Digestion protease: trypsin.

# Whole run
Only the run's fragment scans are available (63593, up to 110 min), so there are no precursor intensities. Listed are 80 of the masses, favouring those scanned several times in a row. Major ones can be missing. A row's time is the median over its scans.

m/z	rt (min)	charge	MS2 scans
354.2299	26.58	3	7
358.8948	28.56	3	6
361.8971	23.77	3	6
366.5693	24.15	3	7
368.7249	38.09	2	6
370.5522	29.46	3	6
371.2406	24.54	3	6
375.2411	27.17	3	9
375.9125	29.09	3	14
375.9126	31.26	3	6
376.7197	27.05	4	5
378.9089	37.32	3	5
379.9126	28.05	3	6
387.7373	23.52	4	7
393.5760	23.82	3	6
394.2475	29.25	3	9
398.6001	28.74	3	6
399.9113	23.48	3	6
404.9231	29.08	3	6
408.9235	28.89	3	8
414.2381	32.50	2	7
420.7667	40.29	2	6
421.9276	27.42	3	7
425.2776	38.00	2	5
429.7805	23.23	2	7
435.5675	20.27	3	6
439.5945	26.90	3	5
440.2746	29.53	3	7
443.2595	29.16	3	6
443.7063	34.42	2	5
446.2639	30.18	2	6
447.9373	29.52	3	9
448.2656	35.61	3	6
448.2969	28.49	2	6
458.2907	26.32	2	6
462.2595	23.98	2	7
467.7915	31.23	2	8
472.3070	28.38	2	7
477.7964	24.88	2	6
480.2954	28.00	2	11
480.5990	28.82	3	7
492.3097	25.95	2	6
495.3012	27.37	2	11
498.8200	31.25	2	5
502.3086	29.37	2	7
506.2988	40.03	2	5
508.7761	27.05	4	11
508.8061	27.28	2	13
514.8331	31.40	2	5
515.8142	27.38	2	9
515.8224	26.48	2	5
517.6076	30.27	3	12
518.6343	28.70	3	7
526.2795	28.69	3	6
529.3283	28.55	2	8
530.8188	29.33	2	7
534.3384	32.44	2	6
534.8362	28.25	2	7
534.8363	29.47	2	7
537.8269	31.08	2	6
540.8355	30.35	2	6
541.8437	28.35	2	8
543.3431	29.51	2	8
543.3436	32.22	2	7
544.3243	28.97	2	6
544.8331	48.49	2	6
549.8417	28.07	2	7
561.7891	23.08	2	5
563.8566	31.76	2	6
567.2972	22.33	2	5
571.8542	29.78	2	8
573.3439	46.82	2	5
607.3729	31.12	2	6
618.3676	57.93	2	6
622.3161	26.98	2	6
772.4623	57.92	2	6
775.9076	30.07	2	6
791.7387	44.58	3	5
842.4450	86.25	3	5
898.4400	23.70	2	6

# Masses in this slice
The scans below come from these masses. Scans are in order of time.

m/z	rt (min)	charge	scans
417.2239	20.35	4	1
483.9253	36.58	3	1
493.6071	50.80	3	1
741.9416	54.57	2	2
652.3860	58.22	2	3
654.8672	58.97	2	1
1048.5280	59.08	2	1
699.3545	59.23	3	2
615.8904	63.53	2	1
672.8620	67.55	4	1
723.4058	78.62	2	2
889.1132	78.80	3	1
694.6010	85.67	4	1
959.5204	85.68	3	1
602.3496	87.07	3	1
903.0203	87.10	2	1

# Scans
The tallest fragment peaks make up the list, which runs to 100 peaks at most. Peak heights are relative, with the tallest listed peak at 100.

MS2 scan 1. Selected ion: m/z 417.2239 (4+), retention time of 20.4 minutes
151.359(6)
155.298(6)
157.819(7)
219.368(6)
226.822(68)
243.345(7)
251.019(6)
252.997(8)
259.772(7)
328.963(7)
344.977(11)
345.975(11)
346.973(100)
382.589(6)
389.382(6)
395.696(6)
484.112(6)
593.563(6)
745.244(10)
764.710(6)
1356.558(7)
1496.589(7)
Peaks accounted for: none made
Top hit: none found

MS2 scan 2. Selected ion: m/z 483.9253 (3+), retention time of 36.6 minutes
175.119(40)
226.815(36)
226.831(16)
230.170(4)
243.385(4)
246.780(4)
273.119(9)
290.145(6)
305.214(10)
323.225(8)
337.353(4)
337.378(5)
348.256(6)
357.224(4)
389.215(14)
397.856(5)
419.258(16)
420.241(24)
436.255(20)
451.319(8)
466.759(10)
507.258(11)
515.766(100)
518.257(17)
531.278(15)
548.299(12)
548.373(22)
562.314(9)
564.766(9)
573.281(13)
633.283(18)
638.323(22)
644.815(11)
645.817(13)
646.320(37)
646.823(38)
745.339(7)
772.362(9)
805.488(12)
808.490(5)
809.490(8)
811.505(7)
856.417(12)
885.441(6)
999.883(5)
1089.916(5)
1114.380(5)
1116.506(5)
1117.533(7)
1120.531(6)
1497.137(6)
Peaks accounted for: 175.119 (y1 +R); 290.145 (y2 +D); 389.215 (y3 +V); 518.257 (y4 +E); 633.283 (y5 +D); 515.766 (y8++ +QLR); 420.241 (b1 +[TMTpro]-N[Deamidated]); 548.299 (b2 +Q); 466.759 (b5++ +LRD); 531.278 (b6++ +E); 638.323 (b8++ +VD); 273.119 (y2-NH3); 772.362 (y6-NH3); 885.441 (y7-NH3); 507.258 (y8-NH3++); 305.214 (intact tag)
Top hit: [TMTpro]-N[Deamidated]QLRDEVDR
Reliability: almost certain
Next best: none

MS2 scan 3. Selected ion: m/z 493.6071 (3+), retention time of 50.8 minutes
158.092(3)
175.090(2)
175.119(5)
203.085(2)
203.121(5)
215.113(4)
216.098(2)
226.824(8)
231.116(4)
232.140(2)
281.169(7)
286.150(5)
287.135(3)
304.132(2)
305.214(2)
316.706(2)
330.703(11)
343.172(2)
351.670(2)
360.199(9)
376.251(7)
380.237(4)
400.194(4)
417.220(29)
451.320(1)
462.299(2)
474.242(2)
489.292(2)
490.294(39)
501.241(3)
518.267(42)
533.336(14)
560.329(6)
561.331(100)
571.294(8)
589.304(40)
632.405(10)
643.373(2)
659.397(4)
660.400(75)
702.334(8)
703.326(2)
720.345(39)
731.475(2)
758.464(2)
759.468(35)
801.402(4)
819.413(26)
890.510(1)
Peaks accounted for: 175.119 (y1 +R); 232.140 (y2 +G); 360.199 (y4 +GA); 417.220 (y5 +G); 518.267 (y6 +T); 589.304 (y7 +A); 720.345 (y8 +M); 819.413 (y9 +V); 376.251 (b1 +[TMTpro]-A); 490.294 (b2 +N); 561.331 (b3 +A); 660.400 (b4 +V); 759.468 (b5 +V); 890.510 (b6 +M); 158.092 (y1-NH3); 215.113 (y2-NH3); 286.150 (y3-NH3); 343.172 (y4-NH3); 400.194 (y5-NH3); 501.241 (y6-NH3); 571.294 (y7-H2O); 702.334 (y8-H2O); 351.670 (y8-H2O++); 801.402 (y9-H2O); 643.373 (b4-NH3); 462.299 (a2); 533.336 (a3); 632.405 (a4); 731.475 (a5); 175.090 (int MA-CO); 203.085 (int MA); 203.121 (int VM-CO); 216.098 (int TGG); 231.116 (int VM); 287.135 (int ATGG); 304.132 (int MAT); 305.214 (intact tag)
Top hit: [TMTpro]-ANAVVMATGGAGR
Reliability: almost certain
Next best: none

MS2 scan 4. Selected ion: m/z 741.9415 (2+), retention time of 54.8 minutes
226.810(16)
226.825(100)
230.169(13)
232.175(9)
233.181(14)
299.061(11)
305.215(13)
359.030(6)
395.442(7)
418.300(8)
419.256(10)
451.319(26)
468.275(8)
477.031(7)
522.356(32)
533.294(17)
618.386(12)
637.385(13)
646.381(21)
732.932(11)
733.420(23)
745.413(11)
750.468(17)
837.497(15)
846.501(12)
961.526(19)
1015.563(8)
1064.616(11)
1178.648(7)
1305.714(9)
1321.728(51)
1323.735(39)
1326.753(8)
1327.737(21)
Peaks accounted for: 451.319 (y1 +K[TMTpro]); 522.356 (y2 +A); 637.385 (y3 +D); 750.468 (y4 +L); 837.497 (y5 +S); 1064.616 (y7 +NL); 419.256 (b1 +[TMTpro]-N); 533.294 (b2 +N); 646.381 (b3 +L); 733.420 (b4 +S); 846.501 (b5 +L); 961.526 (b6 +D); 618.386 (a3); 732.932 (precursor-H2O++); 305.215 (intact tag)
Top hit: [TMTpro]-NNLSLDAK[TMTpro]
Reliability: almost certain
Next best: none

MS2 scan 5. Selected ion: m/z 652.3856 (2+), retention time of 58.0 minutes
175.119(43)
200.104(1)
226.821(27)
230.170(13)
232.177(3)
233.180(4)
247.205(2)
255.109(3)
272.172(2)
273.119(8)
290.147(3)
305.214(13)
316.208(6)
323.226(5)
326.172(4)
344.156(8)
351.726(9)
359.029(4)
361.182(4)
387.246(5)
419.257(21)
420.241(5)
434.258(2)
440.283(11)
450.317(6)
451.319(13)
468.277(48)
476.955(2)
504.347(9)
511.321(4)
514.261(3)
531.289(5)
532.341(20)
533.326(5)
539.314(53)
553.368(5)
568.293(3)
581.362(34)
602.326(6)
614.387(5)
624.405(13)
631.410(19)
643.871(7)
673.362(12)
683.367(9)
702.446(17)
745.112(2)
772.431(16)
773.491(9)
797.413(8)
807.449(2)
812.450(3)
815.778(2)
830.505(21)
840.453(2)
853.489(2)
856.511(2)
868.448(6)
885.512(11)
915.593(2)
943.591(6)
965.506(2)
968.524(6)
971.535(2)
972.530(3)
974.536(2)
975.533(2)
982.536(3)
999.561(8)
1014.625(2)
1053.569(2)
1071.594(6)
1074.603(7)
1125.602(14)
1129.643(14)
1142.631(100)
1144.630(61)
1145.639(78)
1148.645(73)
Peaks accounted for: 175.119 (y1 +R); 290.147 (y2 +D); 361.182 (y3 +A); 531.289 (y5 +GL); 602.326 (y6 +A); 673.362 (y7 +A); 772.431 (y8 +V); 885.512 (y9 +I); 419.257 (b1 +[TMTpro]-N); 532.341 (b2 +I); 631.410 (b3 +V); 702.446 (b4 +A); 773.491 (b5 +A); 830.505 (b6 +G); 943.591 (b7 +L); 1014.625 (b8 +A); 1129.643 (b9 +D); 273.119 (y2-NH3); 344.156 (y3-NH3); 514.261 (y5-NH3); 434.258 (y9-H2O++); 614.387 (b3-NH3); 504.347 (a2); 915.593 (a7); 643.871 (precursor-NH3++); 200.104 (int AAG); 305.214 (intact tag)
Top hit: [TMTpro]-NIVAAGLADR
Reliability: almost certain
Next best: none

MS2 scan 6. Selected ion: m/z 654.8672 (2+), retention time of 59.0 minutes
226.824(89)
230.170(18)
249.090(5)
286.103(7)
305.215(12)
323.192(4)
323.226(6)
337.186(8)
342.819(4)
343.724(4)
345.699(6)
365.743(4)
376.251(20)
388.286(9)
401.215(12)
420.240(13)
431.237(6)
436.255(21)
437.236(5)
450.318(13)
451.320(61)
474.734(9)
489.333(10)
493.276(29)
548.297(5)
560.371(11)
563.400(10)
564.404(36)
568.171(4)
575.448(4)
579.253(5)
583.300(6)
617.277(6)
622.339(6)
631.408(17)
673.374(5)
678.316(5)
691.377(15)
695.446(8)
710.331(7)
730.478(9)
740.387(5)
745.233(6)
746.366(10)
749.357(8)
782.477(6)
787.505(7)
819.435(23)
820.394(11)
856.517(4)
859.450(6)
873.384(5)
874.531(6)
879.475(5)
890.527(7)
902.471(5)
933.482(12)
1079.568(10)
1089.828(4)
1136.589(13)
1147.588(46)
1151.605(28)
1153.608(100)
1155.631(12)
Peaks accounted for: 579.253 (y5); 678.316 (y6 +V); 749.357 (y7 +A); 820.394 (y8 +A); 933.482 (y9 +L); 376.251 (b1 +[TMTpro]-A); 489.333 (b2 +L); 560.371 (b3 +A); 631.408 (b4 +A); 730.478 (b5 +V); 787.505 (b6 +G); 874.531 (b7 +S); 856.517 (b7-H2O); 305.215 (intact tag)
Top hit: [TMTpro]-ALAAVGSMER
Reliability: highly likely
Next best: none
Another precursor seems to contribute: [TMTpro]-MGPTQM[Oxidation]TDSMIK[TMTpro] (3+), giving 451.320 (y1); 493.276 (b2); 564.404 (y2); 691.377 (b4); 695.446 (y3); 782.477 (y4); 819.435 (b5)

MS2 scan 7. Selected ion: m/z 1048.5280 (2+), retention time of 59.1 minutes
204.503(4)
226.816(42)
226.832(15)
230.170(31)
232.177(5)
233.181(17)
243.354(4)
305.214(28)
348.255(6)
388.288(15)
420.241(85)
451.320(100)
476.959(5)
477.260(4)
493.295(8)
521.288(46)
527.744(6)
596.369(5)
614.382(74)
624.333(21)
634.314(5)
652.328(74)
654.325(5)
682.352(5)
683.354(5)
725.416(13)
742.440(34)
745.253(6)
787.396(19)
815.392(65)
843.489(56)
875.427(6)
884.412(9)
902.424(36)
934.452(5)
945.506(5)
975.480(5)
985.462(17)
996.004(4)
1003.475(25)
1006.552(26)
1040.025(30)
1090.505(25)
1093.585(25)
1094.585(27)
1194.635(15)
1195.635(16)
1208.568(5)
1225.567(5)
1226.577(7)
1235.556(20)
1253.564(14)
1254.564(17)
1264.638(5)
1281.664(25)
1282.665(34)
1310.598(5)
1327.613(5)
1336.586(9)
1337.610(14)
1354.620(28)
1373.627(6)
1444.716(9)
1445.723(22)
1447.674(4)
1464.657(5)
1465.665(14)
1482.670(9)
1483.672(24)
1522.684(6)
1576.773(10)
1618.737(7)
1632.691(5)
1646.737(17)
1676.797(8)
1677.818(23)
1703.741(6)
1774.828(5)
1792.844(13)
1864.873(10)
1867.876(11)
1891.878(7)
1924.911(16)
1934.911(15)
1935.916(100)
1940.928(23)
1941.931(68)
Peaks accounted for: 451.320 (y1 +K[TMTpro]); 614.382 (y2 +Y); 742.440 (y3 +Q); 843.489 (y4 +T); 1006.552 (y5 +Y); 1093.585 (y6 +S); 1194.635 (y7 +T); 1281.664 (y8 +S); 1444.716 (y9 +Y); 420.241 (b1 +[TMTpro]-D); 521.288 (b2 +T); 652.328 (b3 +M); 815.392 (b4 +Y); 902.424 (b5 +S); 1003.475 (b6 +T); 1090.505 (b7 +S); 1253.564 (b8 +Y); 1354.620 (b9 +T); 1482.670 (b10 +Q); 596.369 (y2-H2O); 725.416 (y3-NH3); 1264.638 (y8-NH3); 634.314 (b3-H2O); 884.412 (b5-H2O); 985.462 (b6-H2O); 1235.556 (b8-H2O); 1464.657 (b10-H2O); 493.295 (a2); 624.333 (a3); 787.396 (a4); 975.480 (a6); 1225.567 (a8); 305.214 (intact tag); 1094.585 (y6 iso1); 1195.635 (y7 iso1); 1226.577 (a8 iso1); 1254.564 (b8 iso1); 1282.665 (y8 iso1)
Top hit: [TMTpro]-DTMYSTSYTQYK[TMTpro]
Reliability: almost certain
Next best: none

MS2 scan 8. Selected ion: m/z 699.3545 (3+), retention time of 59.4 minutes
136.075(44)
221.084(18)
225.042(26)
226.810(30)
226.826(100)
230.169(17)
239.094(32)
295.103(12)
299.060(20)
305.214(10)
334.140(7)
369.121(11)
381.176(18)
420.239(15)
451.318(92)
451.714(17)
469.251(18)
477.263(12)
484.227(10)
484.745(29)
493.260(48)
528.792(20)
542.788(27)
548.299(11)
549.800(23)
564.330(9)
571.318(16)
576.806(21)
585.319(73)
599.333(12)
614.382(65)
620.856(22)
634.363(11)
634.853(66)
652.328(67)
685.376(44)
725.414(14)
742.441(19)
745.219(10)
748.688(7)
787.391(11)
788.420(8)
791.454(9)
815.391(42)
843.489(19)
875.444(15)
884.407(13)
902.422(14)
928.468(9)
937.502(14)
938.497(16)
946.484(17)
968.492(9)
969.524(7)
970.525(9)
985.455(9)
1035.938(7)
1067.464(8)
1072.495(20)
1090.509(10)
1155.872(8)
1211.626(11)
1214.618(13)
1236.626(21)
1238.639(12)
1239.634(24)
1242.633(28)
Same neutral mass as scan 7, at another charge and at about the same time. Recurring here: that scan's b3, b4, b5, b7, y1, y2, y3 and y4.
Peaks accounted for: 451.318 (y1 +K[TMTpro]); 614.382 (y2 +Y); 742.441 (y3 +Q); 843.489 (y4 +T); 420.239 (b1 +[TMTpro]-D); 652.328 (b3 +TM); 815.391 (b4 +Y); 902.422 (b5 +S); 1090.509 (b7 +TS); 725.414 (y3-NH3); 884.407 (b5-H2O); 985.455 (b6-H2O); 1072.495 (b7-H2O); 787.391 (a4); 136.075 (imm(Y)); 305.214 (intact tag)
Top hit: [TMTpro]-DTMYSTSYTQYK[TMTpro]
Reliability: almost certain
Next best: none

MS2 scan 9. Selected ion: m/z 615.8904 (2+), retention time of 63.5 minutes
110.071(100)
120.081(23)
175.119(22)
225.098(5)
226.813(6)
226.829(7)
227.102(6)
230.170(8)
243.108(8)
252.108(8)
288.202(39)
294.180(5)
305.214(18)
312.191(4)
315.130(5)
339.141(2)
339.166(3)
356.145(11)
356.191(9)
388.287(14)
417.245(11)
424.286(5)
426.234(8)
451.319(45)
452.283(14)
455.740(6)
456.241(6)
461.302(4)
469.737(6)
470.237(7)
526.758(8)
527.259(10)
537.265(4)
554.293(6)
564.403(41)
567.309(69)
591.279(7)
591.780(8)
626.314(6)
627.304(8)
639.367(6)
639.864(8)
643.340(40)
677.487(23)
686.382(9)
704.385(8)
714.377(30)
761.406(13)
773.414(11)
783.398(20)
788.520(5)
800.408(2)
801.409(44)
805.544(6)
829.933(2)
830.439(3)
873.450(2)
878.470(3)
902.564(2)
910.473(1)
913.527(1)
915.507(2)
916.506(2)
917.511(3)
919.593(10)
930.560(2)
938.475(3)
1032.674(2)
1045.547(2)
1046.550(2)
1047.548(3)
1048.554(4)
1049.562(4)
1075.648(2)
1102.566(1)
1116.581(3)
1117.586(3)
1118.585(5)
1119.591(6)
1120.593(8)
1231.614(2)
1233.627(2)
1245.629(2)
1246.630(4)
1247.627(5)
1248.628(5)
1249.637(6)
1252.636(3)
Peaks accounted for: 451.319 (y1 +K[TMTpro]); 564.403 (y2 +I); 677.487 (y3 +L); 805.544 (y4 +Q); 919.593 (y5 +N); 1032.674 (y6 +I); 312.191 (b3 +PTI); 426.234 (b4 +N); 554.293 (b5 +Q); 788.520 (y4-NH3); 902.564 (y5-NH3); 294.180 (b3-H2O); 537.265 (b5-NH3); 305.214 (intact tag)
Top hit: PTINQLIK[TMTpro]
Reliability: almost certain
Next best: none

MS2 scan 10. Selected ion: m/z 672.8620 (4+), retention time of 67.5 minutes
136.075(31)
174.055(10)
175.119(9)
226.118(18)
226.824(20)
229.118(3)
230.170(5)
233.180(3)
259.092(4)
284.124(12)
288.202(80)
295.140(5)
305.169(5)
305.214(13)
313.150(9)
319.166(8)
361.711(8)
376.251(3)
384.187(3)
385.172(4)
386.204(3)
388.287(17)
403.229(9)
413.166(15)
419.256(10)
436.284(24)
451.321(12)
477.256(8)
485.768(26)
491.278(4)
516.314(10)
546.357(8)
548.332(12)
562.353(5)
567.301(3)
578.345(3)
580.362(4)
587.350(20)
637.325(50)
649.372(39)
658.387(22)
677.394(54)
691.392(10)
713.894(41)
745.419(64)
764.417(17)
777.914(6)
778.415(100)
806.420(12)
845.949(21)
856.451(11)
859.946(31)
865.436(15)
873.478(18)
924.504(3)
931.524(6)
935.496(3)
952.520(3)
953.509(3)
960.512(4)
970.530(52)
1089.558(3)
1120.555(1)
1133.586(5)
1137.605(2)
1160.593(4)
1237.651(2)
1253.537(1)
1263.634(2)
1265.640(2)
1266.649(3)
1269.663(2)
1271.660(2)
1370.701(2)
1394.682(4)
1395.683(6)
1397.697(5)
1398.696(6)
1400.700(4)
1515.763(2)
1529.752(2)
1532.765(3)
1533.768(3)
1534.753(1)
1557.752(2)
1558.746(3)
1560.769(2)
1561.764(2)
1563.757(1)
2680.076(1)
Peaks accounted for: none made
Top hit: unassigned

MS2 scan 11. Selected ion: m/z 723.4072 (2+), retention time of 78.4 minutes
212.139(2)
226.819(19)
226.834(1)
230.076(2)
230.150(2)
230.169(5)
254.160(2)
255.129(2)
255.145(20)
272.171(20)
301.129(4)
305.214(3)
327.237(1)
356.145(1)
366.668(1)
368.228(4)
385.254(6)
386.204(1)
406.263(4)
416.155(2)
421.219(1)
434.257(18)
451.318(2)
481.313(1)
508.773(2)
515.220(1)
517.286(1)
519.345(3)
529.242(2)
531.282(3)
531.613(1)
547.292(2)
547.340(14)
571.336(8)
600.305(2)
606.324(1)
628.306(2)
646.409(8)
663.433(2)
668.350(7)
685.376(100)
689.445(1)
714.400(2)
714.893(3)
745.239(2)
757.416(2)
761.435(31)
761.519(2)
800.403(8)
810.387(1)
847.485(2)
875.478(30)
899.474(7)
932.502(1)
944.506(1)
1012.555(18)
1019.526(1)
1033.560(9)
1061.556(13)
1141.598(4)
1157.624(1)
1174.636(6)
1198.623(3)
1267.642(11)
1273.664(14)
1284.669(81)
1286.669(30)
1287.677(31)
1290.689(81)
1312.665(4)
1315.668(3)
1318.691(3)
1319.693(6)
Peaks accounted for: 272.171 (y2 +PR); 385.254 (y3 +L); 571.336 (y4 +W); 685.376 (y5 +N); 800.403 (y6 +D); 899.474 (y7 +V); 1012.555 (y8 +I); 434.257 (b1 +[TMTpro]-E); 547.340 (b2 +I); 646.409 (b3 +V); 761.435 (b4 +D); 875.478 (b5 +N); 1061.556 (b6 +W); 1174.636 (b7 +L); 254.160 (y2-H2O); 255.145 (y2-NH3); 368.228 (y3-NH3); 668.350 (y5-NH3); 1157.624 (b7-NH3); 406.263 (a1); 519.345 (a2); 847.485 (a5); 1033.560 (a6); 714.400 (precursor-H2O++); 714.893 (precursor-NH3++); 230.076 (int DN); 301.129 (int NW); 416.155 (int DNW); 515.220 (int VDNW); 529.242 (int DNWL); 305.214 (intact tag)
Top hit: [TMTpro]-EIVDNWLPR
Reliability: almost certain
Next best: none

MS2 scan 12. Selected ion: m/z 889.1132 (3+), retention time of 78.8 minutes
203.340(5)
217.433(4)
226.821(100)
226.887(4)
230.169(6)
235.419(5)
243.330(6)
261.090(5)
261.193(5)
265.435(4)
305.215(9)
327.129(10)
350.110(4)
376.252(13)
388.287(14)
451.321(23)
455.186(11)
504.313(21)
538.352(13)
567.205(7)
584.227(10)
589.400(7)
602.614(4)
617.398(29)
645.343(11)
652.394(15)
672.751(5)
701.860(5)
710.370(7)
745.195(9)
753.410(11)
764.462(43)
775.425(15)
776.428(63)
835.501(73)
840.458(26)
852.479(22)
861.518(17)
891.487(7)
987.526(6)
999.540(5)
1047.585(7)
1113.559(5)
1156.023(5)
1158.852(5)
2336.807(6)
Peaks accounted for: 451.321 (y1 +K[TMTpro]); 538.352 (y2 +S); 652.394 (y3 +N); 840.458 (y5 +GM); 987.526 (y6 +F); 376.252 (b1 +[TMTpro]-A); 504.313 (b2 +Q); 617.398 (b3 +I); 764.462 (b4 +F); 835.501 (b5 +A); 1047.585 (b7 +PD); 589.400 (a3); 327.129 (int PDN); 455.186 (int PDNQ); 584.227 (int PDNQE); 305.215 (intact tag)
Top hit: [TMTpro]-AQIFAPDNQEMEFGMNSK[TMTpro]
Reliability: almost certain
Next best: none

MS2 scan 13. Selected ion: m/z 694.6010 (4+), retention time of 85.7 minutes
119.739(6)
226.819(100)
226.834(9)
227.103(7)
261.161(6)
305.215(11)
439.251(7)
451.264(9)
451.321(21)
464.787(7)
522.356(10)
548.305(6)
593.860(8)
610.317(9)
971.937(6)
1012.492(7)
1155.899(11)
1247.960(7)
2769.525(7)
Peaks accounted for: none made
Top hit: unidentified

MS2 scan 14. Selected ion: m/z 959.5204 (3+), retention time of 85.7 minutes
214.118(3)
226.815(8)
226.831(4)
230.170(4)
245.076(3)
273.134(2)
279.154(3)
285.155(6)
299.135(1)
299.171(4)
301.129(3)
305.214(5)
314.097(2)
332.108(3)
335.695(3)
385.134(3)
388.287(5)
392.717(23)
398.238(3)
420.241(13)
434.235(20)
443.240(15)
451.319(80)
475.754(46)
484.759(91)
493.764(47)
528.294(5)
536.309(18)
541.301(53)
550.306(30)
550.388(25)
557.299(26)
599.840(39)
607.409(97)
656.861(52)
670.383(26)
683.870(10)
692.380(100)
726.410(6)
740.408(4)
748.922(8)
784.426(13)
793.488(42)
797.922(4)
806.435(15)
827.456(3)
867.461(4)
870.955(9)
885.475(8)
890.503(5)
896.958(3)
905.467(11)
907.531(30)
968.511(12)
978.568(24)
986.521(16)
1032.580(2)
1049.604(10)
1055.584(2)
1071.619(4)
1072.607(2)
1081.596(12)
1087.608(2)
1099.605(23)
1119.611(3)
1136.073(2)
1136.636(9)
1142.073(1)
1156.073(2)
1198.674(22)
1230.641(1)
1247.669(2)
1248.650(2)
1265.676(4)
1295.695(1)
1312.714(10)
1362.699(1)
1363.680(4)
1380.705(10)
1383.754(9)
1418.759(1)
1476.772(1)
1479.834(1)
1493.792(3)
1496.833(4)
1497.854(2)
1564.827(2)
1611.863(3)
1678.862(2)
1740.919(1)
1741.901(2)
Peaks accounted for: 451.319 (y1 +K[TMTpro]); 550.388 (y2 +V); 607.409 (y3 +G); 793.488 (y4 +W); 907.531 (y5 +N); 978.568 (y6 +A); 1049.604 (y7 +A); 1136.636 (y8 +S); 1265.676 (y9 +E); 1380.705 (y10 +D); 1493.792 (y11 +I); 1564.827 (y12 +A); 1678.862 (y13 +N); 420.241 (b1 +[TMTpro]-D); 557.299 (b2 +H); 279.154 (b2++); 670.383 (b3 +I); 335.695 (b3++); 784.426 (b4 +N); 392.717 (b4++); 885.475 (b5 +T); 443.240 (b5++); 986.521 (b6 +T); 493.764 (b6++); 1099.605 (b7 +I); 550.306 (b7++); 1198.674 (b8 +V); 599.840 (b8++); 1312.714 (b9 +N); 656.861 (b9++); 1383.754 (b10 +A); 692.380 (b10++); 1496.833 (b11 +I); 748.922 (b11++); 1611.863 (b12 +D); 806.435 (b12++); 1740.919 (b13 +E); 870.955 (b13++); 890.503 (y5-NH3); 1032.580 (y7-NH3); 1119.611 (y8-NH3); 1247.669 (y9-H2O); 1248.650 (y9-NH3); 1362.699 (y10-H2O); 1363.680 (y10-NH3); 1476.772 (y11-NH3); 867.461 (b5-H2O); 434.235 (b5-H2O++); 968.511 (b6-H2O); 484.759 (b6-H2O++); 1081.596 (b7-H2O); 541.301 (b7-H2O++); 1295.695 (b9-NH3); 683.870 (b10-NH3++); 740.408 (b11-NH3++); 797.922 (b12-NH3++); 905.467 (b14-H2O++); 214.118 (int VN); 245.076 (int DE); 273.134 (int NW-CO); 285.155 (int VNA); 299.171 (int NAI); 301.129 (int NW); 314.097 (int DES-H2O); 332.108 (int DES); 398.238 (int IVNA); 305.214 (intact tag)
Top hit: [TMTpro]-DHINTTIVNAIDESAANWGVK[TMTpro]
Reliability: almost certain
Next best: none

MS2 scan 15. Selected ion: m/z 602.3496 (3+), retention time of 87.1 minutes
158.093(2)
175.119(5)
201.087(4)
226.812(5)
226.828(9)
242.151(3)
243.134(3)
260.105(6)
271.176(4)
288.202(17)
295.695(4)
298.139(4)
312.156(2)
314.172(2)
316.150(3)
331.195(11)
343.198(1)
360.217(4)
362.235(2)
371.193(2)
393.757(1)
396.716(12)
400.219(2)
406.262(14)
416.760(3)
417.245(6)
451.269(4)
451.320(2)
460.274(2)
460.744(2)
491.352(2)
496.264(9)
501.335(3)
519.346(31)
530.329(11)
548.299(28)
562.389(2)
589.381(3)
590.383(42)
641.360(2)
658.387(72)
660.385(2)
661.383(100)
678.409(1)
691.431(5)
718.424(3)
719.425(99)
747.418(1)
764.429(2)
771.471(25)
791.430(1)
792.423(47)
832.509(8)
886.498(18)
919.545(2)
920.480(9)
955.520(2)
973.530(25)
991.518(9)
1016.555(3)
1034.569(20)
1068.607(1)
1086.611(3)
Peaks accounted for: 175.119 (y1 +R); 288.202 (y2 +L); 417.245 (y3 +E); 530.329 (y4 +L); 658.387 (y6 +GA); 771.471 (y7 +L); 886.498 (y8 +D); 973.530 (y9 +S); 1086.611 (y10 +L); 406.262 (b1 +[TMTpro]-T); 519.346 (b2 +I); 590.383 (b3 +A); 719.425 (b4 +E); 832.509 (b5 +L); 919.545 (b6 +S); 1034.569 (b7 +D); 158.093 (y1-NH3); 271.176 (y2-NH3); 400.219 (y3-NH3); 641.360 (y6-NH3); 955.520 (y9-H2O); 1068.607 (y10-H2O); 501.335 (b2-H2O); 1016.555 (b7-H2O); 491.352 (a2); 562.389 (a3); 691.431 (a4); 201.087 (int AE); 242.151 (int LGA); 243.134 (int EL); 298.139 (int LSD-H2O); 314.172 (int IAE); 316.150 (int LSD); 371.193 (int GALE)
Top hit: [TMTpro]-TIAELSDLGALELR
Reliability: almost certain
Next best: none

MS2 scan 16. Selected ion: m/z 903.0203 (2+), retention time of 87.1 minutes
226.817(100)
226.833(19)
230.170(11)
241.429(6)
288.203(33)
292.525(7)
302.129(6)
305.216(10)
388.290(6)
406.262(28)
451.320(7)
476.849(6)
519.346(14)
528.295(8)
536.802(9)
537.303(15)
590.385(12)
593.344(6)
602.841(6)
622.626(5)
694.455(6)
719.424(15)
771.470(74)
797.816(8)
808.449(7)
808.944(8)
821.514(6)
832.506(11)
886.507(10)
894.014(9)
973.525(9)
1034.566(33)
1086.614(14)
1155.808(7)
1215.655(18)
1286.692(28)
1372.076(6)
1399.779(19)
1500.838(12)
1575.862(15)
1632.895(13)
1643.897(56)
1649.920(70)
Same neutral mass as scan 15, at another charge and at about the same time. The peaks in common include that scan's b4, b5, b7, y2, y7, y8, y9 and y10.
Peaks accounted for: 288.203 (y2 +LR); 771.470 (y7); 886.507 (y8 +D); 973.525 (y9 +S); 1086.614 (y10 +L); 1215.655 (y11 +E); 1286.692 (y12 +A); 1399.779 (y13 +I); 406.262 (b1 +[TMTpro]-T); 519.346 (b2 +I); 590.385 (b3 +A); 719.424 (b4 +E); 832.506 (b5 +L); 1034.566 (b7 +SD); 894.014 (precursor-H2O++); 305.216 (intact tag)
Top hit: [TMTpro]-TIAELSDLGALELR
Reliability: almost certain
Next best: none

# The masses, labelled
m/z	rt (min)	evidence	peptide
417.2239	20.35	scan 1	unassigned
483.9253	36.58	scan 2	[TMTpro]-N[Deamidated]QLRDEVDR
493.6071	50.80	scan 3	[TMTpro]-ANAVVMATGGAGR
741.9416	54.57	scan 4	[TMTpro]-NNLSLDAK[TMTpro]
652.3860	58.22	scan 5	[TMTpro]-NIVAAGLADR
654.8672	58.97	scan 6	[TMTpro]-ALAAVGSMER
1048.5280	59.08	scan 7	[TMTpro]-DTMYSTSYTQYK[TMTpro]
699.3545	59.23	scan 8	[TMTpro]-DTMYSTSYTQYK[TMTpro]
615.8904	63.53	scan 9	PTINQLIK[TMTpro]
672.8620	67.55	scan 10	unassigned
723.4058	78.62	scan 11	[TMTpro]-EIVDNWLPR
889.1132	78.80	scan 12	[TMTpro]-AQIFAPDNQEMEFGMNSK[TMTpro]
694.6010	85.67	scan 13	unassigned
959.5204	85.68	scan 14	[TMTpro]-DHINTTIVNAIDESAANWGVK[TMTpro]
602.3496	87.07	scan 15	[TMTpro]-TIAELSDLGALELR
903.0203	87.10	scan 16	[TMTpro]-TIAELSDLGALELR